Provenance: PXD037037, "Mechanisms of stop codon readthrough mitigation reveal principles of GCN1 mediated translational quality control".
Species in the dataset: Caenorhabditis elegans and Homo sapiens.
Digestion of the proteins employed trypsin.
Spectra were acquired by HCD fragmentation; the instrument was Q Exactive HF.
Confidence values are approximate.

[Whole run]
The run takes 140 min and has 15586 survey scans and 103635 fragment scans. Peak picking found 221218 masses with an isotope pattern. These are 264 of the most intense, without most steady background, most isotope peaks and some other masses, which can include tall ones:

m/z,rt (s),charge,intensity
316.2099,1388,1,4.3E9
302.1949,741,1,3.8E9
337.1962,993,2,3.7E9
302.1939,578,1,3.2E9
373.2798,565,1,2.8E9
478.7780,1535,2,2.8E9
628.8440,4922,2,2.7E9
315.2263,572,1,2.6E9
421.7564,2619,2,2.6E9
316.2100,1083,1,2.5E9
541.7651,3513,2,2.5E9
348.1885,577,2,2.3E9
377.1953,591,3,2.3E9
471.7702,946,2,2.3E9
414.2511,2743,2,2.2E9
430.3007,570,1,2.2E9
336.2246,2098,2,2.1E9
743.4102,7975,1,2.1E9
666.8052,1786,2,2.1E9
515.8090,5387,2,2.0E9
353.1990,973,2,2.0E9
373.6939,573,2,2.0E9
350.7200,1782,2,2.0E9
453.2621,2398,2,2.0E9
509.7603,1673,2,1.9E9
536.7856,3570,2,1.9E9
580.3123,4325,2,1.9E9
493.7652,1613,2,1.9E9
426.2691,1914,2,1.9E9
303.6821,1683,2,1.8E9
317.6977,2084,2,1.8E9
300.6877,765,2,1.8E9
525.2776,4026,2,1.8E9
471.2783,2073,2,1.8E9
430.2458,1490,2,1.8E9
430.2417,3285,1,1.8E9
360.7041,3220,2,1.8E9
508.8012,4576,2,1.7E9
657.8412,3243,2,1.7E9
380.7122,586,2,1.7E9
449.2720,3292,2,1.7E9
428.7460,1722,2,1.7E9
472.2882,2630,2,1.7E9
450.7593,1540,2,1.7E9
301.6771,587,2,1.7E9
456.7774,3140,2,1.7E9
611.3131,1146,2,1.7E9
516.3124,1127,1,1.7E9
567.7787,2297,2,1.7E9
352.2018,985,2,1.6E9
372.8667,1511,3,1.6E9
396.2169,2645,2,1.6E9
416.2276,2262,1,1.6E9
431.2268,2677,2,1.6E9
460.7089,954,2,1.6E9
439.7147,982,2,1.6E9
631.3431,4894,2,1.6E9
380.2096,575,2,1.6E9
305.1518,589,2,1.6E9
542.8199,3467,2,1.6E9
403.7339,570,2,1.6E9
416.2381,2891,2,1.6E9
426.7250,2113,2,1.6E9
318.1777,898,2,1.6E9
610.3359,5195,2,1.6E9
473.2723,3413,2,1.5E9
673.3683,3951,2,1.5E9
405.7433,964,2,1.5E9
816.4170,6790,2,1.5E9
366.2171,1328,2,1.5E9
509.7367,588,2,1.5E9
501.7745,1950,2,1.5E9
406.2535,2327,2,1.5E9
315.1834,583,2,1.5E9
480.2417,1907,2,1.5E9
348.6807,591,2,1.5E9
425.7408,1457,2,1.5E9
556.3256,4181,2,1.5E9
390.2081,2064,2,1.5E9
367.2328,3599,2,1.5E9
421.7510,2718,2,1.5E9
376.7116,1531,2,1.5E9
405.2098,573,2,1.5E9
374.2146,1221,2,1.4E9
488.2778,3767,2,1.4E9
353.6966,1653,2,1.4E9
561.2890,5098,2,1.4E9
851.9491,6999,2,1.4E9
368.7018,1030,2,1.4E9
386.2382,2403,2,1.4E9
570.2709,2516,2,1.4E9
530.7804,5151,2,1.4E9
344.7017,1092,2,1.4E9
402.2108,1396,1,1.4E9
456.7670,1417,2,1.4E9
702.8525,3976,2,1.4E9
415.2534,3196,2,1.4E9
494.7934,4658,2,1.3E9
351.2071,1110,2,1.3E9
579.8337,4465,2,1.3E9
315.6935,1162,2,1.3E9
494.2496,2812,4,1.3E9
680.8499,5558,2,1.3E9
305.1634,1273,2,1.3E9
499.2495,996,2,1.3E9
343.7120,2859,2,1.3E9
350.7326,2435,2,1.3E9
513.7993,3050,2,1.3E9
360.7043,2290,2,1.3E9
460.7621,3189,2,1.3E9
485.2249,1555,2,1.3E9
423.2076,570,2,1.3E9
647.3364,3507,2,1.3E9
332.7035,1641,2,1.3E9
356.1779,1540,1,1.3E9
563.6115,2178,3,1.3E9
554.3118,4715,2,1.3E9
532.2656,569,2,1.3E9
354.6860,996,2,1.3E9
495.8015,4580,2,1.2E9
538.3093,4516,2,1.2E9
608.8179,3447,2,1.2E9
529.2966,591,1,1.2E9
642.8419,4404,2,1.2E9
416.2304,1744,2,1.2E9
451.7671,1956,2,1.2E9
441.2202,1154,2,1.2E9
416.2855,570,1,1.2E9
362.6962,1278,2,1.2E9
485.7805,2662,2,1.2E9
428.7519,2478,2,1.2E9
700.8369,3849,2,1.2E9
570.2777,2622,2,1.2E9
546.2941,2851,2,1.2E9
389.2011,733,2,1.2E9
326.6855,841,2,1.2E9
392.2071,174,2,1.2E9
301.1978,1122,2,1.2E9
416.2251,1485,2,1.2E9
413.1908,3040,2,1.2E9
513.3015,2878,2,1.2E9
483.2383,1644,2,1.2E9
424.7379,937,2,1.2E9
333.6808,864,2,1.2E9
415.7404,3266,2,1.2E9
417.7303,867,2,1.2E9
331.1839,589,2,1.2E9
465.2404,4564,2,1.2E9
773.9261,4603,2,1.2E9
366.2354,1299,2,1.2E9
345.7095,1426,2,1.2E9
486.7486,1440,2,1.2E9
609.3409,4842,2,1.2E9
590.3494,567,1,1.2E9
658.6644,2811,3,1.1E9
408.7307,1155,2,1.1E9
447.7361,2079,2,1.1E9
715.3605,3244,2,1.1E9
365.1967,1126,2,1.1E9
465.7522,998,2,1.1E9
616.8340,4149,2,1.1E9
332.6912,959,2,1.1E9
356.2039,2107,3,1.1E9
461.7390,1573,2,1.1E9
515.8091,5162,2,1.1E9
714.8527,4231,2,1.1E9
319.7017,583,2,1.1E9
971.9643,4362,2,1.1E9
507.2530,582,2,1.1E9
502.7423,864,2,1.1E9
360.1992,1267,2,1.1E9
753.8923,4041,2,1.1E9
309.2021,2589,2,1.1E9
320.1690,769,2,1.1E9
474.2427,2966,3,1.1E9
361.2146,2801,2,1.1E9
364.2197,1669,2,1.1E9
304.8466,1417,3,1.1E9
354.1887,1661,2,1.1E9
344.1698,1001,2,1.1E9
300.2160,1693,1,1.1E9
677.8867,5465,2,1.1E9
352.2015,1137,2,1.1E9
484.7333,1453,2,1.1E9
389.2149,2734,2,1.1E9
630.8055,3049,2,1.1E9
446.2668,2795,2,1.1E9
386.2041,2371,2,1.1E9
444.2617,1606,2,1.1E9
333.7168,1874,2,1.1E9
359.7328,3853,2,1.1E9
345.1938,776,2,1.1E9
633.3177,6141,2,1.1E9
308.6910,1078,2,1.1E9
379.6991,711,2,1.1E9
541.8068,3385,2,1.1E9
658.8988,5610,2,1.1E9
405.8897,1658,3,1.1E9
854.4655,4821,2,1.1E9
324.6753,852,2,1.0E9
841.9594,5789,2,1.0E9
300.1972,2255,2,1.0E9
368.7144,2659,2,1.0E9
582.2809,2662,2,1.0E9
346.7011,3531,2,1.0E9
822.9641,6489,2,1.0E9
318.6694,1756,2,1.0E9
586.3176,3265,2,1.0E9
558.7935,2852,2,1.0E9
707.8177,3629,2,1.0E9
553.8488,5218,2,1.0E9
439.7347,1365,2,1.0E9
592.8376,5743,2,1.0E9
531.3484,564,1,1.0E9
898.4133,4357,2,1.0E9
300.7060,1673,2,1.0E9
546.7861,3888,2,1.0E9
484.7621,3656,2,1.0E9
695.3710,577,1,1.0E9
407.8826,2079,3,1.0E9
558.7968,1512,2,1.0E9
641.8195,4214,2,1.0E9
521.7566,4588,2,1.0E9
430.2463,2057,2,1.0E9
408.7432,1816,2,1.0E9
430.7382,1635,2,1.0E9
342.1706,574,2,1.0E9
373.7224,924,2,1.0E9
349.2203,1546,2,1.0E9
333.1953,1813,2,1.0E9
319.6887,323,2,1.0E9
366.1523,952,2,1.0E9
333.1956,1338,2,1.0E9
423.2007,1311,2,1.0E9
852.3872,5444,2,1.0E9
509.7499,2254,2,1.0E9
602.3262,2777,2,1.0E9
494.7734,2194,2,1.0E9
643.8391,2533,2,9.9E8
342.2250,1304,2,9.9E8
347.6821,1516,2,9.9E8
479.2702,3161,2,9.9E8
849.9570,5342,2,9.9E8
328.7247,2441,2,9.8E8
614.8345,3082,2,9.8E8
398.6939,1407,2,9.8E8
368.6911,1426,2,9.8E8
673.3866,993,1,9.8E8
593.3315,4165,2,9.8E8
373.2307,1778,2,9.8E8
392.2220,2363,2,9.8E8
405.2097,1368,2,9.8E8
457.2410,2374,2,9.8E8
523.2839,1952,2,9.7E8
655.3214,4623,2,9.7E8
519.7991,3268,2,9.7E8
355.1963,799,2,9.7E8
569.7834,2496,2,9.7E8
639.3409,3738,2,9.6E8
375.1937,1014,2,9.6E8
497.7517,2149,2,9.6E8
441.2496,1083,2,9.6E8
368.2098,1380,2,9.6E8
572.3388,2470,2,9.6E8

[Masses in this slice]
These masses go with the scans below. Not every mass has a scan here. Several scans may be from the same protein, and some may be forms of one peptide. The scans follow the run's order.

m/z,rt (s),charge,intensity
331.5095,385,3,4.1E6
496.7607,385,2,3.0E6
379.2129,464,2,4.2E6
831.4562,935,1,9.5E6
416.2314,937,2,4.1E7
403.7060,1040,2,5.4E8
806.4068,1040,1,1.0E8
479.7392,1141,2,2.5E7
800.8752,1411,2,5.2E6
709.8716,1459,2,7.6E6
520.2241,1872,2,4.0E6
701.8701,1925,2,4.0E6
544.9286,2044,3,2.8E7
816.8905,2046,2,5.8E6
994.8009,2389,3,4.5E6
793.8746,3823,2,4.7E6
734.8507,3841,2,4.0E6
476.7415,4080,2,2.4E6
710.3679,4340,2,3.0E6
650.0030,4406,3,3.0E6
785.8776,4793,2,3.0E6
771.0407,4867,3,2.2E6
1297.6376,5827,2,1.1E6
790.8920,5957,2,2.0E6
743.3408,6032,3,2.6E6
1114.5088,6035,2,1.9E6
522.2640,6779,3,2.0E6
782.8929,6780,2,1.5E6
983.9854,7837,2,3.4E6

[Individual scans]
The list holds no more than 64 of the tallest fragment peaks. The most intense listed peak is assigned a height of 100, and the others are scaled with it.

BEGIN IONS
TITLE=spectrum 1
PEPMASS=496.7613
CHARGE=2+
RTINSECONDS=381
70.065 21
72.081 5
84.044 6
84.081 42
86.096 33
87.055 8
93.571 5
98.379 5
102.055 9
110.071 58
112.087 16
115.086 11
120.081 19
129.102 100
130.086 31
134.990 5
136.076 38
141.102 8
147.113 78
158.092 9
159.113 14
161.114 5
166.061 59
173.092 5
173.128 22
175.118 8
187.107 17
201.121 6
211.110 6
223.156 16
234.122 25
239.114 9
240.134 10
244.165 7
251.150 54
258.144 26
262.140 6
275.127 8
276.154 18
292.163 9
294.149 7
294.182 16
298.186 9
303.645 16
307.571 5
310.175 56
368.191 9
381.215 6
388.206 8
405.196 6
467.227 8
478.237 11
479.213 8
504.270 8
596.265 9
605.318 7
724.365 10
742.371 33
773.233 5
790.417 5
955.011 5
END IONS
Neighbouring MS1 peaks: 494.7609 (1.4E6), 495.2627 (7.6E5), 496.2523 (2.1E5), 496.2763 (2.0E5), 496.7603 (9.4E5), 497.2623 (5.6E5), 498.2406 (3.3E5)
Shortlist:
1) IHHTVEEK (very high)
Peaks accounted for:
129.102  y1-H2O
147.113  y1
110.071  imm. H
251.150  b2
84.081  imm. K-NH3
742.371  y6
86.096  imm. L/I
130.086  y1-NH3
258.144  y2-H2O
276.154  y2
223.156  a2
724.365  y6-H2O
102.055  imm. E
467.227  int HTVE
388.206  b3
504.270  y4
605.318  y5
405.196  y3
84.044  imm. E-H2O
72.081  imm. V

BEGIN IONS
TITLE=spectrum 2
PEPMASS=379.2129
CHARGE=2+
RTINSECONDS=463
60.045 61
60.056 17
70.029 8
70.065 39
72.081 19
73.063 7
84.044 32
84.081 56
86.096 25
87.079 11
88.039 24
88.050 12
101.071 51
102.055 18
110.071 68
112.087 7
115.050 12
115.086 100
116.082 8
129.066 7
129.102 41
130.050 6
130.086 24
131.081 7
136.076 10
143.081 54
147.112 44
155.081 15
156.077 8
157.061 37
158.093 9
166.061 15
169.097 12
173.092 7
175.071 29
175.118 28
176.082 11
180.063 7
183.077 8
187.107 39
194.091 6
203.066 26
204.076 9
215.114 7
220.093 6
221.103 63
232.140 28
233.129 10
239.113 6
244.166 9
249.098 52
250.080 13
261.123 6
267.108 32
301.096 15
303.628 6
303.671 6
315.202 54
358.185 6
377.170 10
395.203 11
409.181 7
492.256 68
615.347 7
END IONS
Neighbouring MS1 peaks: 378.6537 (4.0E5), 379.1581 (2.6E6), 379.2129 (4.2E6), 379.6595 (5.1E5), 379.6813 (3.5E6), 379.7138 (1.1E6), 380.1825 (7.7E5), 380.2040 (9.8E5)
Shortlist:
1) AAATQPAK (moderate)
Peaks accounted for:
115.086  a2
84.081  imm. K-NH3
143.081  b2
315.202  y3
101.071  imm. Q
147.112  y1
129.102  y1-H2O
70.065  imm. P
84.044  imm. Q-NH3
130.086  y1-NH3
615.347  y6

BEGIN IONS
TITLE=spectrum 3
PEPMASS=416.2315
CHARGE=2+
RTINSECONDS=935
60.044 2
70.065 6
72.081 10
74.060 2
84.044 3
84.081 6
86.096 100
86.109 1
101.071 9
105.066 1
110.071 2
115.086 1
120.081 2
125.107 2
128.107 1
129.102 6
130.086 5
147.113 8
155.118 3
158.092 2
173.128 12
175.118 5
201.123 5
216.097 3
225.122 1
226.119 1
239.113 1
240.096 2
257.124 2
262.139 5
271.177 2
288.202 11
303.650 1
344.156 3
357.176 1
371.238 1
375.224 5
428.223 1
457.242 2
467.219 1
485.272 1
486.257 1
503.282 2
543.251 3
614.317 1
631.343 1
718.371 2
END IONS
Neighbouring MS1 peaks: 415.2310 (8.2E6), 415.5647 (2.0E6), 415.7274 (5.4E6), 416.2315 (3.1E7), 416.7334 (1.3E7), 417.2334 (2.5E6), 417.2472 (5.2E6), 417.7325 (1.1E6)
Shortlist:
1) LSQQLDK (very high)
Peaks accounted for:
86.096  imm. L/I
173.128  a2
101.071  imm. Q
147.113  y1
129.102  y1-H2O
84.081  imm. K-NH3
262.139  y2
375.224  y3
201.123  b2
130.086  y1-NH3
84.044  imm. Q-NH3
216.097  int SQ
344.156  int SQQ
60.044  imm. S
718.371  y6
257.124  int QQ
503.282  y4
457.242  b4
486.257  y4-NH3
614.317  y5-NH3
357.176  int QLD
631.343  y5
485.272  y4-H2O

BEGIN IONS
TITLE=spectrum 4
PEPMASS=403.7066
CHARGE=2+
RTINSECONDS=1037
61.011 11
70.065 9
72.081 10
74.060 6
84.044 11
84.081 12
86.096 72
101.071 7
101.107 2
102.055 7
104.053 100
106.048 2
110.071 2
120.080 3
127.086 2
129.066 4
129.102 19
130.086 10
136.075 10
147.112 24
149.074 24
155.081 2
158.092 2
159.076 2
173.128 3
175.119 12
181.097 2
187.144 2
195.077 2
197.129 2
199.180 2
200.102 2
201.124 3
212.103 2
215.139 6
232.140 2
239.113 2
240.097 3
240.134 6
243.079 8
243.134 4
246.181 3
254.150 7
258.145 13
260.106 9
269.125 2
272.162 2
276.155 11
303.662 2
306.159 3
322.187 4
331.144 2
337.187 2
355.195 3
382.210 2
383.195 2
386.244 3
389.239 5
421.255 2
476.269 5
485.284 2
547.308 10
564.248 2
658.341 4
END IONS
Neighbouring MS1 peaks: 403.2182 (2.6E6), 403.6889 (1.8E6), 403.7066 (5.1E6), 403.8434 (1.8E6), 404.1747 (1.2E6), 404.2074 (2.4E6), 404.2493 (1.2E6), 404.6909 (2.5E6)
Shortlist:
1) MQASIEK (very high)
Peaks accounted for:
104.053  imm. M
86.096  imm. L/I
147.112  y1
129.102  y1-H2O
258.145  y2-H2O
84.081  imm. K-NH3
84.044  imm. E-H2O
276.155  y2
130.086  y1-NH3
547.308  y5
260.106  b2
243.079  b2-NH3
102.055  imm. E
101.071  imm. Q
254.150  int ASI-H2O
215.139  int IE-CO
389.239  y3
476.269  y4
243.134  int IE
658.341  y6-NH3
173.128  int SI-CO
201.124  int SI
200.102  int QA
272.162  int ASI
159.076  int AS
331.144  b3
101.107  imm. K

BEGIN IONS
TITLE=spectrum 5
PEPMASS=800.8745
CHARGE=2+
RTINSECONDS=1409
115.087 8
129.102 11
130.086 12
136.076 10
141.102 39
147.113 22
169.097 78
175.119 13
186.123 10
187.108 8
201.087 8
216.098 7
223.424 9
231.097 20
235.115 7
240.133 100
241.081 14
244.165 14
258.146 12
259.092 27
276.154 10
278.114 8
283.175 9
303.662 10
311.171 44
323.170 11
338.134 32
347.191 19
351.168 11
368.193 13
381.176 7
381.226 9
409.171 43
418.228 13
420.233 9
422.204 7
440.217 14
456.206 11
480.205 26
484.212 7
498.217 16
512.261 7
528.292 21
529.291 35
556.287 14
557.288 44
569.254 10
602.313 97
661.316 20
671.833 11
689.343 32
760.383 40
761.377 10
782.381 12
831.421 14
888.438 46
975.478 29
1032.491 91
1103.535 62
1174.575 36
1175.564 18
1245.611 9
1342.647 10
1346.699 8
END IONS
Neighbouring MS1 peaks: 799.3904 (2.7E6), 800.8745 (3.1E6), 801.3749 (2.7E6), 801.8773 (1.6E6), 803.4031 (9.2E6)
Shortlist:
1) EEPAAAGSGAASPSAAEK (very high)
Peaks accounted for:
240.133  int PAA
602.313  y6
1032.491  y12
169.097  int PA
1103.535  y13
888.438  y10
311.171  int PAAA
409.171  b4-H2O
760.383  y8
141.102  int PA-CO
1174.575  y14
338.134  b3-H2O
689.343  y7
975.478  y11
259.092  b2
480.205  b5-H2O
147.113  y1
231.097  a2
347.191  y3
498.217  b5
831.421  y9
241.081  b2-H2O
418.228  y4
368.193  int PAAAG
258.146  y2-H2O
130.086  y1-NH3
129.102  y1-H2O
671.833  y16++
456.206  int PSAAE
1342.647  y16
276.154  y2
569.254  b6
1245.611  y15
201.087  int AE
216.098  int AGS

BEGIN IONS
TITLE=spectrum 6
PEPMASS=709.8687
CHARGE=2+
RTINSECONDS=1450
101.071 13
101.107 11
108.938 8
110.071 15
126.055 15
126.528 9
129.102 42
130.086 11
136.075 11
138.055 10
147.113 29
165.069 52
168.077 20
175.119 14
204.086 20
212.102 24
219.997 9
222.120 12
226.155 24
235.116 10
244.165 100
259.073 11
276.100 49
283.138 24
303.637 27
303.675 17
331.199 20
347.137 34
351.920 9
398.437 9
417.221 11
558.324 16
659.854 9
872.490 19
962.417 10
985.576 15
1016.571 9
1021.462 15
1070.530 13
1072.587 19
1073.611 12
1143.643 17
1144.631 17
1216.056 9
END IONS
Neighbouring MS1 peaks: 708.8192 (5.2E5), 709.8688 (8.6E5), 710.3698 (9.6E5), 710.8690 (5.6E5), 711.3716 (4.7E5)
Shortlist:
1) M[Oxidation]QASIEK[Carbamidomethyl]GGSLPK (moderate)
Peaks accounted for:
244.165  y2
276.100  b2
129.102  y1-H2O
347.137  b3
147.113  y1
226.155  y2-H2O
283.138  b3-CH4SO
212.102  b2-CH4SO
1072.587  y10
872.490  y8
1143.643  y11
558.324  y6
985.576  y9
101.071  imm. Q
130.086  y1-NH3
101.107  imm. K
259.073  b2-NH3

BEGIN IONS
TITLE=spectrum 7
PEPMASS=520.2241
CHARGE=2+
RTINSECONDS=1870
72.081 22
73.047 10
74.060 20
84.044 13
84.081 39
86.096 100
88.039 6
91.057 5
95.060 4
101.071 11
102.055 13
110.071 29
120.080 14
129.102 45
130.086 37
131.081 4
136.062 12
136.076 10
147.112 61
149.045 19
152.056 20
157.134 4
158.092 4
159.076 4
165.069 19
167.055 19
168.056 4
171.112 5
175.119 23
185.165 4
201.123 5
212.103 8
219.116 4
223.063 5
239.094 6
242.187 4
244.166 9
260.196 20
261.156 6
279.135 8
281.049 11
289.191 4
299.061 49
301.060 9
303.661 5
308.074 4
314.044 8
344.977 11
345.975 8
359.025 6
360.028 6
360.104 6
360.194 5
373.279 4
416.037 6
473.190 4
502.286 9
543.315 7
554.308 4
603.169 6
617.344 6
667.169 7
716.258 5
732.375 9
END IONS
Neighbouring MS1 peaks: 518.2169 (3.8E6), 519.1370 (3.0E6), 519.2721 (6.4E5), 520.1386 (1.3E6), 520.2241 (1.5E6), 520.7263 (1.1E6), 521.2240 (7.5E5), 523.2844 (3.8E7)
Shortlist:
1) M[Oxidation]C[Carbamidomethyl]DEDIIK (very high)
Peaks accounted for:
86.096  imm. L/I
147.112  y1
129.102  y1-H2O
84.081  imm. K-NH3
130.086  y1-NH3
260.196  y2
84.044  imm. E-H2O
102.055  imm. E
732.375  y6
667.169  b5
603.169  b5-CH4SO
88.039  imm. D
617.344  y5
360.104  int DED
716.258  b6-CH4SO
373.279  y3
473.190  int DEDI
242.187  y2-H2O
308.074  b2

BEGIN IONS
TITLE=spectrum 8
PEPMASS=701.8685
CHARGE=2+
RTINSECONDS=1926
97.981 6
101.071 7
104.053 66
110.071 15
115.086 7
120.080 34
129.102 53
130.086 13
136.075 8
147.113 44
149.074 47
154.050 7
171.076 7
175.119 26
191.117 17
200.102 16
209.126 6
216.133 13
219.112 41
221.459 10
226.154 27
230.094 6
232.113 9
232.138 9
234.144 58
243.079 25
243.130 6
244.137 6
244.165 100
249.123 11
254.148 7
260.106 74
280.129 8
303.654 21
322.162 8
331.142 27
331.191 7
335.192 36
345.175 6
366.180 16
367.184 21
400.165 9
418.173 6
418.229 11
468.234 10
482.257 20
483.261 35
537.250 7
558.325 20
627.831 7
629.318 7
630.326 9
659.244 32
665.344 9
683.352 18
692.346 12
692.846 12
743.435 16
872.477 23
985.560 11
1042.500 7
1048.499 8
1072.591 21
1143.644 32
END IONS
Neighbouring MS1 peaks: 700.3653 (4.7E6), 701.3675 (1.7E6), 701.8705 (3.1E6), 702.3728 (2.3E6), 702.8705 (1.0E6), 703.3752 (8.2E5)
Relative to scan 4, this peptide measures about 596.32 Da heavier. The peaks in common include scan 4's b2, b3 and y1. Shifted by that mass: scan 4's y2 to 872.477 (y8 here), y3 to 985.560 (y9 here), y4 to 1072.591 (y10 here), y5 to 1143.644 (y11 here).
Shortlist:
1) MQASIEK[Carbamidomethyl]GGSLPK (moderate)
Peaks accounted for:
244.165  y2
260.106  b2
104.053  imm. M
129.102  y1-H2O
147.113  y1
1143.644  y11
331.142  b3
226.154  y2-H2O
243.079  b2-NH3
872.477  y8
1072.591  y10
558.325  y6
743.435  y7
130.086  y1-NH3
985.560  y9
400.165  b4-H2O
232.113  a2
627.831  y12-NH3++
101.071  imm. Q
418.173  b4

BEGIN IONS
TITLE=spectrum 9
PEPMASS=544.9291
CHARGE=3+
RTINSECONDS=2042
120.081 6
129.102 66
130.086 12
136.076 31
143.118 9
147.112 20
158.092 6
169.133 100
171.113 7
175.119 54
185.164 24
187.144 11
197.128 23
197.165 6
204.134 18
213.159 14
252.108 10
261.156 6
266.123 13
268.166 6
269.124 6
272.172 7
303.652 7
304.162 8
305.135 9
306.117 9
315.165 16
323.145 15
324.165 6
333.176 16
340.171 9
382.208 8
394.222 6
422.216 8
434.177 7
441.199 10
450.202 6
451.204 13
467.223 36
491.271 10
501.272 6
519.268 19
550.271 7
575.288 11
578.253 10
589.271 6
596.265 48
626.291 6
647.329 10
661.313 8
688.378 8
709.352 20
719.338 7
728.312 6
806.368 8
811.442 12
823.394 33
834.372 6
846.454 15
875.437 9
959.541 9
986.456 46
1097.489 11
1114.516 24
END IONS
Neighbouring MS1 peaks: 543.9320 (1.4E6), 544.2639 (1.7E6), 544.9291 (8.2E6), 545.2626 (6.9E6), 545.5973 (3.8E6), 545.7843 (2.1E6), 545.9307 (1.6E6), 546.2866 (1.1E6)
Shortlist:
1) PVANHQYNIEYER (very high)
Peaks accounted for:
169.133  a2
175.119  y1
596.265  y4
986.456  y7
467.223  y3
823.394  y6
136.076  imm. Y
1114.516  y8
197.128  b2
709.352  y5
519.268  b5
315.165  b6-H2O++
323.145  int ANH
451.204  int ANHQ
266.123  int HQ
1097.489  y8-NH3
578.253  y4-H2O
252.108  int NH
491.271  a5
647.329  b6
143.118  int VA-CO
382.208  b4
806.368  y6-NH3
304.162  y2
422.216  int VANH
171.113  int VA
158.092  y1-NH3
450.202  y3-NH3
268.166  b3
324.165  b6++
626.291  y9++

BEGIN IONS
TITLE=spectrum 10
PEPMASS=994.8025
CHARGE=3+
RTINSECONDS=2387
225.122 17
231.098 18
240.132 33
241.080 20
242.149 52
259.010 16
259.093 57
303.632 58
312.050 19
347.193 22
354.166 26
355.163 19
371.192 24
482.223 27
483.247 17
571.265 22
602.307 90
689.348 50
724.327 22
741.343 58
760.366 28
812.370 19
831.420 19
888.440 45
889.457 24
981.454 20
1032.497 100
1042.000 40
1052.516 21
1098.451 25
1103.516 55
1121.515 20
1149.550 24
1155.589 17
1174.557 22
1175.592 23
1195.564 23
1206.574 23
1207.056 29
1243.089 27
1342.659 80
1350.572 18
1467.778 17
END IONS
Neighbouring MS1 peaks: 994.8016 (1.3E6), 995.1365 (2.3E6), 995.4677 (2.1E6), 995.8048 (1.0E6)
Compared with scan 5, the neutral mass is about 1381.65 Da heavier. Shared peaks include that scan's y6, y7, y9, y10, y12, y13, y14 and y16.
Shortlist:
1) EELQANGSAPAADKEEPAAAGSGAASPSAAEK (high)
Peaks accounted for:
1032.497  y12
602.307  y6
1342.659  y16
259.093  b2
1103.516  y13
242.149  int LQ
689.348  y7
888.440  y10
1042.000  y23++
482.223  b4-H2O
354.166  b3-H2O
371.192  int ELQ
1149.550  y26++
1206.574  y27++
1174.557  y14
347.193  y3
571.265  b5
724.327  b7-H2O
241.080  b2-H2O
1121.515  b12-H2O
812.370  b16-NH3++
831.420  y9
355.163  int PAAD
231.098  a2

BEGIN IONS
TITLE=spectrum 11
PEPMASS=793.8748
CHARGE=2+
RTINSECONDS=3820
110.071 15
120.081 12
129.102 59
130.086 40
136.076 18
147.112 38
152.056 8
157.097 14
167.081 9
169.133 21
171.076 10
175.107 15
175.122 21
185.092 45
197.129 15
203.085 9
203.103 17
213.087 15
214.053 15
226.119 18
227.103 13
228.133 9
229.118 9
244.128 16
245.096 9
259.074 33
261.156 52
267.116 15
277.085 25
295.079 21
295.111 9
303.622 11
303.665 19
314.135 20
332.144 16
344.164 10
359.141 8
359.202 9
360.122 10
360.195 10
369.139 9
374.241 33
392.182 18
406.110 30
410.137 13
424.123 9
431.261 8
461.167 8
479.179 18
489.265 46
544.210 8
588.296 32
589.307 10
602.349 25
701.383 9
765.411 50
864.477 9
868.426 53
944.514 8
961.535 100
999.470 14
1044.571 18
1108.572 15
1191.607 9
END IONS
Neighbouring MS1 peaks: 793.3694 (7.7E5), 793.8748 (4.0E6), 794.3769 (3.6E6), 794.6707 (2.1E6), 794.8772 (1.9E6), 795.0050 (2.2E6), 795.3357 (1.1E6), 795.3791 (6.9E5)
Shortlist:
1) TTEM[Oxidation]M[Oxidation]PVYLDLNK (very high)
Peaks accounted for:
961.535  y8
129.102  y1-H2O
261.156  y2
765.411  y6
489.265  y4
185.092  b2-H2O
130.086  y1-NH3
147.112  y1
259.074  int EM[Oxidation]-H2O
374.241  y3
277.085  int EM[Oxidation]
602.349  y5
295.079  int M[Oxidation]M[Oxidation]
169.133  int PV-CO
314.135  b3-H2O
479.179  b4
136.076  imm. Y
392.182  int YLD
1044.571  y9-CH4SO
203.103  b2
332.144  b3
244.128  y2-NH3
197.129  int PV
175.107  a2
1108.572  y9
344.164  int M[Oxidation]PV
245.096  int M[Oxidation]P
229.118  int LD
701.383  int PVYLDL
1191.607  y10-CH4SO
228.133  int LN
864.477  y7
944.514  y8-NH3
461.167  b4-H2O

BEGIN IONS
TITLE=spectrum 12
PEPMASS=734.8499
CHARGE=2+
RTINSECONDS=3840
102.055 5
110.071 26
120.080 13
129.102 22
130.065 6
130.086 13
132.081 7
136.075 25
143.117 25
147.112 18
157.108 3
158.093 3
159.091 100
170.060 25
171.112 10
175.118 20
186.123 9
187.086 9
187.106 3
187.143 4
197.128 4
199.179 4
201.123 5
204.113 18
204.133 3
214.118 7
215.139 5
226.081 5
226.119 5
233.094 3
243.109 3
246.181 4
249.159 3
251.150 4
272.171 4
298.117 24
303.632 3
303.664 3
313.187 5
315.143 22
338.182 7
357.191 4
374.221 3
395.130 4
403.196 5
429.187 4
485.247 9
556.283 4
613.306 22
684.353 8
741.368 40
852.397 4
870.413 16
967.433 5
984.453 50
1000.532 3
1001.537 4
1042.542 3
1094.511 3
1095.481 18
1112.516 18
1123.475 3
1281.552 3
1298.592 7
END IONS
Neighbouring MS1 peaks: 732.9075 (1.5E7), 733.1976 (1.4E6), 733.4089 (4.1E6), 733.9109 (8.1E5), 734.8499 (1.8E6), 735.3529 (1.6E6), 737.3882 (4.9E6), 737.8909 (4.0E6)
Shortlist:
1) AVWQNEGAGAFYR (very high)
Peaks accounted for:
159.091  imm. W
984.453  b10
741.368  y7
136.075  imm. Y
143.117  a2
315.143  int WQ
613.306  y5
175.118  y1
1095.481  y10-NH3
1112.516  y10
870.413  y8
120.080  imm. F
171.112  b2
485.247  b4
684.353  y6
338.182  y2
1298.592  y11
102.055  imm. E
967.433  b10-NH3
556.283  y4
852.397  y8-H2O
429.187  int WQN
357.191  b3
1094.511  y10-H2O
157.108  y1-H2O
158.093  y1-NH3
1281.552  y11-NH3
243.109  int QN

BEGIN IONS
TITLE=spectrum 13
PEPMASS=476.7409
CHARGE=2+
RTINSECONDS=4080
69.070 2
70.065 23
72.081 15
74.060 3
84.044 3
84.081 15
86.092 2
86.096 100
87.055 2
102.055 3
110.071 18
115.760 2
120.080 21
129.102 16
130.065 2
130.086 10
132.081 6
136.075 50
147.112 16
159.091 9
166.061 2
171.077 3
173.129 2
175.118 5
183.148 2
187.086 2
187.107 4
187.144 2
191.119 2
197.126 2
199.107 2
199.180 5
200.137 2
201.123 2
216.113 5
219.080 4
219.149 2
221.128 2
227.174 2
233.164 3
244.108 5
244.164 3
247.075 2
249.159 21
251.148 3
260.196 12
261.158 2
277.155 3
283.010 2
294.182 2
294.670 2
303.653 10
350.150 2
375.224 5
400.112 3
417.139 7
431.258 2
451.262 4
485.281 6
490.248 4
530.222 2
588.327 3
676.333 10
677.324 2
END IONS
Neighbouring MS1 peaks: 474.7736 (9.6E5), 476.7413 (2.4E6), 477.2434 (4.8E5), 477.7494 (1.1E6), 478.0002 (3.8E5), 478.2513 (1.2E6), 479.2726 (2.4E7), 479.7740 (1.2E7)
Shortlist:
1) LYWDDLK (very high)
Peaks accounted for:
86.096  imm. L/I
136.075  imm. Y
249.159  a2
129.102  y1-H2O
147.112  y1
84.081  imm. K-NH3
260.196  y2
676.333  y5
130.086  y1-NH3
159.091  imm. W
417.139  int WDD
375.224  y3
490.248  y4
277.155  b2
530.222  int WDDL
350.150  int YW

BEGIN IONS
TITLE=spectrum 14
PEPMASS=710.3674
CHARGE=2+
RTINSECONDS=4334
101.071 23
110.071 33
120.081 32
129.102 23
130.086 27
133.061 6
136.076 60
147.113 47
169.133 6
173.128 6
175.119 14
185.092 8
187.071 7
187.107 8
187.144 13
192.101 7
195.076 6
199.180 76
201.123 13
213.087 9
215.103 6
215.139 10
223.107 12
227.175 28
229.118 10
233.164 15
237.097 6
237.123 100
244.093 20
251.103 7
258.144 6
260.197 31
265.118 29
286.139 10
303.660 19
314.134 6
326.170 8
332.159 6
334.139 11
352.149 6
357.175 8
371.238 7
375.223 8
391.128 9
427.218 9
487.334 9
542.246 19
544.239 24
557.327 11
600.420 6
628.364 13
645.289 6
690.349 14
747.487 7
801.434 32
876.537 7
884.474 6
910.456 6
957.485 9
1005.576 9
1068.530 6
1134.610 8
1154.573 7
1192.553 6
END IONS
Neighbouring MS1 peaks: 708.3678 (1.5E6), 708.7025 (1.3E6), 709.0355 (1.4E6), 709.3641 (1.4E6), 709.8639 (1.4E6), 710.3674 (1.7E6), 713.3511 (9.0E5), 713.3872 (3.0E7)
Shortlist:
1) LLDQM[Oxidation]PSLEDLK selected as M+2 (moderate)
Peaks accounted for:
199.180  a2
147.113  y1
801.434  y7
260.197  y2
227.175  b2
130.086  y1-NH3
129.102  y1-H2O
101.071  imm. Q
542.246  int PSLED
391.128  int DQM[Oxidation]
427.218  int PSLE
375.223  y3
357.175  int LDQ
884.474  y8-CH4SO

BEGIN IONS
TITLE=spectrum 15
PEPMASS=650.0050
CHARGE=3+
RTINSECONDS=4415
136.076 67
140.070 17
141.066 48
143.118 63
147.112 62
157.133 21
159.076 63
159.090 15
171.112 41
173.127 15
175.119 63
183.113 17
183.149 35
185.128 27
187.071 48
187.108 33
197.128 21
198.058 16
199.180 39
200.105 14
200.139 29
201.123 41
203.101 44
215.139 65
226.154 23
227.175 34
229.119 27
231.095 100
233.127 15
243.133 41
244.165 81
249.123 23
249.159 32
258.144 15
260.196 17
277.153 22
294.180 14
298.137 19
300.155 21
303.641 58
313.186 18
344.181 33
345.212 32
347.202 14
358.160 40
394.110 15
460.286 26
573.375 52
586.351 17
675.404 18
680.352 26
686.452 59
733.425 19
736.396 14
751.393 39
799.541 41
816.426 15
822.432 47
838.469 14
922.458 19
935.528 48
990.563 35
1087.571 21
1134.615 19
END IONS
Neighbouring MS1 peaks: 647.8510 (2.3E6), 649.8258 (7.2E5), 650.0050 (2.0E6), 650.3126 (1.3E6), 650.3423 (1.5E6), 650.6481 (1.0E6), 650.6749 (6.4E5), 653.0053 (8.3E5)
Shortlist:
1) IEDLSQQAQLAAAEK[Carboxymethyl]FK (moderate)
Peaks accounted for:
215.139  a2
147.112  y1
822.432  y7
243.133  b2
358.160  b3
751.393  y6
680.352  y5
277.153  y2-NH3
1134.615  y10
294.180  y2

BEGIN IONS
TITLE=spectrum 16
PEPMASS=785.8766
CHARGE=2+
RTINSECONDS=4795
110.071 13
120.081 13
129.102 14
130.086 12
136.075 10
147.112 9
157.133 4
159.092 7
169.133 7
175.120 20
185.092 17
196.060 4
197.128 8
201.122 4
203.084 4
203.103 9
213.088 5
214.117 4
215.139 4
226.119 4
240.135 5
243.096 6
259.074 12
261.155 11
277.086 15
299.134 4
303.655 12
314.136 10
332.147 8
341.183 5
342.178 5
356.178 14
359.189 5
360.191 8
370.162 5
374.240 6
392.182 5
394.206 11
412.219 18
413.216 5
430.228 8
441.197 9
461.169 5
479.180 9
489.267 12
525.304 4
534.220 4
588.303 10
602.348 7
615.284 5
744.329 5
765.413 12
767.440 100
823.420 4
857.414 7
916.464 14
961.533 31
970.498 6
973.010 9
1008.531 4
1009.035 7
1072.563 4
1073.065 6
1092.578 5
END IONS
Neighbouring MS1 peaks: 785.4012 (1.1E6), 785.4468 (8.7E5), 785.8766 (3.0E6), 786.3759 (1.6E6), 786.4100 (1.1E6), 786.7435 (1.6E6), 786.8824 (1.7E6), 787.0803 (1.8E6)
Compared with scan 11, the neutral mass is about 16.00 Da lighter. The peaks in common include that scan's b4, y1, y2, y3, y4, y5, y6 and y8. Moved by the same mass: that scan's y9 to 1092.578.
Shortlist:
1) TTEM[Oxidation]MPVYLDLNK (very high)
Peaks accounted for:
961.533  y8
185.092  b2-H2O
129.102  y1-H2O
765.413  y6
130.086  y1-NH3
489.267  y4
261.155  y2
314.136  b3-H2O
588.303  int PVYLD
136.075  imm. Y
147.112  y1
479.180  b4
203.103  b2
360.191  int PVY
332.147  b3
602.348  y5
374.240  y3
461.169  b4-H2O
1092.578  y9
392.182  int YLD
Looks chimeric with: SSAGIDHAEEM[Oxidation]ELLLENYYR [z=3] - y1 175.120, y4 615.284, y5 744.329, y6 857.414, y7 970.498

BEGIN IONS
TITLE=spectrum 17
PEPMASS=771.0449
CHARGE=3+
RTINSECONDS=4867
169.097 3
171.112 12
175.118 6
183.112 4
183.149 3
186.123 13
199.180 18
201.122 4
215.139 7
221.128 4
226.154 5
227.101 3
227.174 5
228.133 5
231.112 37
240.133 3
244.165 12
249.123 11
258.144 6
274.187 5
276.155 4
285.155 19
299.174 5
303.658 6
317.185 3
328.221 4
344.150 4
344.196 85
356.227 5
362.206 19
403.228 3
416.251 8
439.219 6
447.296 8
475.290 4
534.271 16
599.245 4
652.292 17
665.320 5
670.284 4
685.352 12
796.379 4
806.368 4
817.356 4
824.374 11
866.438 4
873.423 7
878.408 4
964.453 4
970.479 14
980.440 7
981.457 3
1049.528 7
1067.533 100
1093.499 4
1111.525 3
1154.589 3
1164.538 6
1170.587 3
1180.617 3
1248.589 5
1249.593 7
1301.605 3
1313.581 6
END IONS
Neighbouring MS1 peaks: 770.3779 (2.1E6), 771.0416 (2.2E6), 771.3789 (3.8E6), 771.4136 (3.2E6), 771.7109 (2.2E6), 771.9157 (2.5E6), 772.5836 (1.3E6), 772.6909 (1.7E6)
Shortlist:
1) GLNVTATGAGPAHALYFAC[Carbamidomethyl]YEK (high)
Peaks accounted for:
285.155  b3
171.112  b2
1164.538  y9
258.144  y2-H2O
439.219  y3
1093.499  y8
817.356  y6
276.155  y2
964.453  y18++
599.245  y4
878.408  y16++
670.284  y5
1301.605  y10
Looks chimeric with: FTLLPPTSPGDTAPK [z=2] - y2 244.165, b2 249.123, b3 362.206, y4 416.251, b4 475.290, y7 685.352, y10 970.479, y11 1067.533, y12 1180.617

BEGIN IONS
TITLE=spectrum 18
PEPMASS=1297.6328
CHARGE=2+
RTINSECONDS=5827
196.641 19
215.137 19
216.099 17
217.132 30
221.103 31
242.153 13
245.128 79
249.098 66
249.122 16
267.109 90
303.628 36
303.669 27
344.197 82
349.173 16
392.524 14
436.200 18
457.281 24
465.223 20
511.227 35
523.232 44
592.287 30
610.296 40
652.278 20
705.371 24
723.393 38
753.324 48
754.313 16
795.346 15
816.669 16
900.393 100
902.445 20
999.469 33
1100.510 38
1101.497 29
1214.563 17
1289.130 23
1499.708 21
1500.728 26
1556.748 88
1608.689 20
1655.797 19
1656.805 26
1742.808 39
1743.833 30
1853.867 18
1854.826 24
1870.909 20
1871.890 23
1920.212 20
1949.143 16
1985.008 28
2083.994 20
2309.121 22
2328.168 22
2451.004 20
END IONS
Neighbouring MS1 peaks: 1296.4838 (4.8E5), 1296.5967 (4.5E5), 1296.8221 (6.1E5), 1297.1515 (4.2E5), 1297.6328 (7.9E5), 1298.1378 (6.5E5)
Shortlist:
1) EHPFVLQ[Deamidated]SVGGQTLTVFTESSSDK (low)
2) EHPFVLQSVGGQTLTVFTESSSDK selected as M+1 (very low)
Either deamidation, or the instrument picked a heavier isotope.
Peaks accounted for (best match):
900.393  y8
267.109  b2
1556.748  y15
344.197  int PFV
245.128  int PF
249.098  b2-H2O
753.324  y7
523.232  y5
610.296  b5
1100.510  y10
723.393  b6
511.227  b4
999.469  y9
217.132  int PF-CO
592.287  b5-H2O
1985.008  y19
1656.805  y16 isotope
457.281  int PFVL
705.371  b6-H2O
1854.826  y18-NH3
1871.890  y18
1289.130  prec-NH3++
2328.168  y22
1499.708  y14
652.278  y6
215.137  int TL
1655.797  y16
436.200  y4
1853.867  y18-H2O
249.122  int FT
349.173  y3

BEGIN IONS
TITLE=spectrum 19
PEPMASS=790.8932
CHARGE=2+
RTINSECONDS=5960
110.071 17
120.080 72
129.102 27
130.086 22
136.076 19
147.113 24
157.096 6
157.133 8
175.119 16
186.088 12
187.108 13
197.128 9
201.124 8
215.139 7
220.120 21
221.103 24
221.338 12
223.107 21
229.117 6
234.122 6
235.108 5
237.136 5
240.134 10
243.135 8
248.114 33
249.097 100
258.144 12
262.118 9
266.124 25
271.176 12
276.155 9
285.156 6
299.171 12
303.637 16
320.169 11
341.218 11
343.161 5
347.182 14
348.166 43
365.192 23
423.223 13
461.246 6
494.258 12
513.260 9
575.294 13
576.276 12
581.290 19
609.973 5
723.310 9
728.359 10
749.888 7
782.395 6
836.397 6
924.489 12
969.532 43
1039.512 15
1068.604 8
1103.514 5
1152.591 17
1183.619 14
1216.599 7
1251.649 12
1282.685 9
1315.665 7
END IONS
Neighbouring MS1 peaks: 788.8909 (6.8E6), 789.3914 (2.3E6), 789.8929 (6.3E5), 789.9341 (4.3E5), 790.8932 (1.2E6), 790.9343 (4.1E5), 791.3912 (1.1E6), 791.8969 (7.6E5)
Shortlist:
1) QHVLDM[Oxidation]LFSAFEK (very high)
Peaks accounted for:
249.097  b2-NH3
120.080  imm. F
348.166  b3-NH3
248.114  b2-H2O
129.102  y1-H2O
266.124  b2
147.113  y1
365.192  b3
130.086  y1-NH3
581.290  y5
110.071  imm. H
1152.591  y10-CH4SO
1039.512  y9-CH4SO
347.182  b3-H2O
575.294  b5-H2O
423.223  y3
494.258  y4
258.144  y2-H2O
576.276  b5-NH3
728.359  y6
723.310  b6-NH3
276.155  y2
201.124  int LD-CO
1216.599  y10
1315.665  y11
836.397  b7-NH3
229.117  int LD
461.246  b4-NH3
235.108  int FS
1103.514  y9
237.136  int HV

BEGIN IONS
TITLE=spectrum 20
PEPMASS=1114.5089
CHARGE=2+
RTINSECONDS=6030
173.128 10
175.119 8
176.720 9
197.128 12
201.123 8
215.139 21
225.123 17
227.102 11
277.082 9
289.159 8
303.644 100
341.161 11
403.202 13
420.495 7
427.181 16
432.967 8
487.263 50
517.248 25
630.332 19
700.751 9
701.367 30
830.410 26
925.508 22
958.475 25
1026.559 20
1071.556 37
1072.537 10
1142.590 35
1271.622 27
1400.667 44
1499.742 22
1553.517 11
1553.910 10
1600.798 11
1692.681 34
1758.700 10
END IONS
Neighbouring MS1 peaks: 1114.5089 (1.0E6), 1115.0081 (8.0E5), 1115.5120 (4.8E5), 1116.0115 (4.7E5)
Shortlist:
1) YSTM[Oxidation]ETVEEALQEAINNNR (very high)
Peaks accounted for:
1400.667  y12
1071.556  y9
1142.590  y10
701.367  y6
1271.622  y11
830.410  y7
517.248  y4
958.475  y8
1499.742  y13
630.332  y5
403.202  y3
1600.798  y14
173.128  int TV-CO
277.082  int M[Oxidation]E
201.123  int TV
289.159  y2
175.119  y1

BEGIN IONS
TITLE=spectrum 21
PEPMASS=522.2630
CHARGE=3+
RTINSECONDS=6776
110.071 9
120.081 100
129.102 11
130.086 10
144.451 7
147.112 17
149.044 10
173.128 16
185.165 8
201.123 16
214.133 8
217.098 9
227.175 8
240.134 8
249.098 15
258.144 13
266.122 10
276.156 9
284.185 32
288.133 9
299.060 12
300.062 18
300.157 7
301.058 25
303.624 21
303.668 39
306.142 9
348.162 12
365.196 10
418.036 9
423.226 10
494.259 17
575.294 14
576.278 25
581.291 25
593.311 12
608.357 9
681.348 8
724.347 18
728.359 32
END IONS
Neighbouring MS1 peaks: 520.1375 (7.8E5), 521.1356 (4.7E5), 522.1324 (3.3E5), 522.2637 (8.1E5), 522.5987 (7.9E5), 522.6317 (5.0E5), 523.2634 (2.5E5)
Against scan 19, this peptide measures about 16.00 Da lighter. The peaks in common include that scan's b2, b3, y1, y2, y3, y4, y5 and y6.
Shortlist:
1) QHVLDMLFSAFEK (very high)
Peaks accounted for:
120.081  imm. F
728.359  y6
581.291  y5
576.278  b5-NH3
724.347  b6
147.112  y1
494.259  y4
249.098  b2-NH3
575.294  b5-H2O
258.144  y2-H2O
593.311  b5
348.162  b3-NH3
129.102  y1-H2O
423.226  y3
130.086  y1-NH3
266.122  b2
365.196  b3
306.142  int FSA
110.071  imm. H
276.156  y2
288.133  int FSA-H2O

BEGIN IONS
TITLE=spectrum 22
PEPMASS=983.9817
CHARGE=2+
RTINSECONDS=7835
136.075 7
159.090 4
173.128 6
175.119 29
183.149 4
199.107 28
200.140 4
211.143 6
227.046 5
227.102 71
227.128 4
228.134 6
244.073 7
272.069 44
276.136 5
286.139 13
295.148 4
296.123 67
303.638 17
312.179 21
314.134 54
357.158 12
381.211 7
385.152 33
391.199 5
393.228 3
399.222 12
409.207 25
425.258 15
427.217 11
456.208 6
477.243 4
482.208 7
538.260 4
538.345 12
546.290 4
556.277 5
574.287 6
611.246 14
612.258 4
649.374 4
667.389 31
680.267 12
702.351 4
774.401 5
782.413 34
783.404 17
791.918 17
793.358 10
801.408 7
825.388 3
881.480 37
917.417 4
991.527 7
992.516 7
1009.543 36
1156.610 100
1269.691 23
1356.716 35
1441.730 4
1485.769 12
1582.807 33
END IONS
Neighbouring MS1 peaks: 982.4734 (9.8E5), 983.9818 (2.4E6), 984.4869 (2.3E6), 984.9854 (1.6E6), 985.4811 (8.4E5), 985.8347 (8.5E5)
Shortlist:
1) C[Carbamidomethyl]Q[Ammonia-loss]LPESIFQVDELLHR (moderate)
Peaks accounted for:
1156.610  y9
227.102  int PE
296.123  int PES-H2O
314.134  int PES
272.069  b2
881.480  y7
1009.543  y8
1356.716  y11
782.413  y6
1582.807  y13
385.152  b3
667.389  y5
175.119  y1
199.107  int PE-CO
1269.691  y10
312.179  y2
791.918  y13++
783.404  y13-NH3++
425.258  y3
611.246  b5
538.345  y4
357.158  a3
680.267  b6-H2O
1485.769  y12
427.217  int LPES
793.358  b7-H2O
991.527  y8-H2O
244.073  a2
992.516  y8-NH3
482.208  b4
211.143  int LP
228.134  int QV
574.287  int PESIF
276.136  int FQ
183.149  int LP-CO
295.148  y2-NH3
200.140  int QV-CO
649.374  y5-H2O

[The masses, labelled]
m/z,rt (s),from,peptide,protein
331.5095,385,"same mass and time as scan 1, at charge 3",IHHTVEEK,ACIN1
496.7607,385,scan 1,IHHTVEEK,ACIN1
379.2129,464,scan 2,AAATQPAK (uncertain),"HERC5, if the peptide is right"
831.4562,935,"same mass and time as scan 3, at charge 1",LSQQLDK,GTF2F2
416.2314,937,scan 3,LSQQLDK,GTF2F2
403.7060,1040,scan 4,MQASIEK,NPM1
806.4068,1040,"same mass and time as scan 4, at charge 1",MQASIEK,NPM1
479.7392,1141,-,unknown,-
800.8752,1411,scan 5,EEPAAAGSGAASPSAAEK,MARCKS
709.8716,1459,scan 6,M[Oxidation]QASIEK[Carbamidomethyl]GGSLPK (uncertain),"NPM1, if the peptide is right"
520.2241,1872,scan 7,M[Oxidation]C[Carbamidomethyl]DEDIIK,HERC5
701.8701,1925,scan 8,MQASIEK[Carbamidomethyl]GGSLPK (uncertain),"NPM1, if the peptide is right"
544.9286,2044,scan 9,PVANHQYNIEYER,GTF2F2
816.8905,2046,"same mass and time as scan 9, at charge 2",PVANHQYNIEYER,GTF2F2
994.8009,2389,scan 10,EELQANGSAPAADKEEPAAAGSGAASPSAAEK,MARCKS
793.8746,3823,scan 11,TTEM[Oxidation]M[Oxidation]PVYLDLNK,HERC5
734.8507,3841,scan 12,AVWQNEGAGAFYR,SLC25A28
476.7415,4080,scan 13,LYWDDLK,TFRC
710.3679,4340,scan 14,LLDQM[Oxidation]PSLEDLK selected as M+2 (uncertain),"HERC5, if the peptide is right"
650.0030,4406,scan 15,IEDLSQQAQLAAAEK[Carboxymethyl]FK (uncertain),"NACA, if the peptide is right"
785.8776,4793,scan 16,TTEM[Oxidation]MPVYLDLNK,HERC5
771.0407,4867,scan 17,GLNVTATGAGPAHALYFAC[Carbamidomethyl]YEK,SLC25A28
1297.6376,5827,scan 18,EHPFVLQ[Deamidated]SVGGQTLTVFTESSSDK (only a guess),"GTF2F2, if the peptide is right"
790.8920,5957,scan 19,QHVLDM[Oxidation]LFSAFEK,GTF2F2
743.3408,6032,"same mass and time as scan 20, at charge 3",YSTM[Oxidation]ETVEEALQEAINNNR,HERC5
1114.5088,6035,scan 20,YSTM[Oxidation]ETVEEALQEAINNNR,HERC5
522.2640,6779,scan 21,QHVLDMLFSAFEK,GTF2F2
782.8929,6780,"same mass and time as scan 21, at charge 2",QHVLDMLFSAFEK,GTF2F2
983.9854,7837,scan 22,C[Carbamidomethyl]Q[Ammonia-loss]LPESIFQVDELLHR (uncertain),"HERC5, if the peptide is right"

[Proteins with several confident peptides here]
- Scans 3, 9, 19 and 21: 3 peptides of General transcription factor IIF subunit 2 (GTF2F2, P13984, Homo sapiens). These scans cover residues 141-147, 155-167 and 181-193 of its 249 residues. Scan 18 may belong here too.
- Scans 5 and 10: 2 peptides of Myristoylated alanine-rich C-kinase substrate (MARCKS, P29966, Homo sapiens). These scans cover residues 56-87 of its 332 residues.
- Scans 7, 11, 16 and 20: 3 peptides of E3 ISG15--protein ligase HERC5 (HERC5, Q9UII4, Homo sapiens). These scans cover residues 435-447, 891-898 and 1003-1021 of its 1024 residues. Scans 2, 14 and 22 may belong here too.
- Scans 12 and 17: 2 peptides of Mitoferrin-2 (SLC25A28, Q96A46, Homo sapiens). These scans cover residues 133-154 and 214-226 of its 364 residues.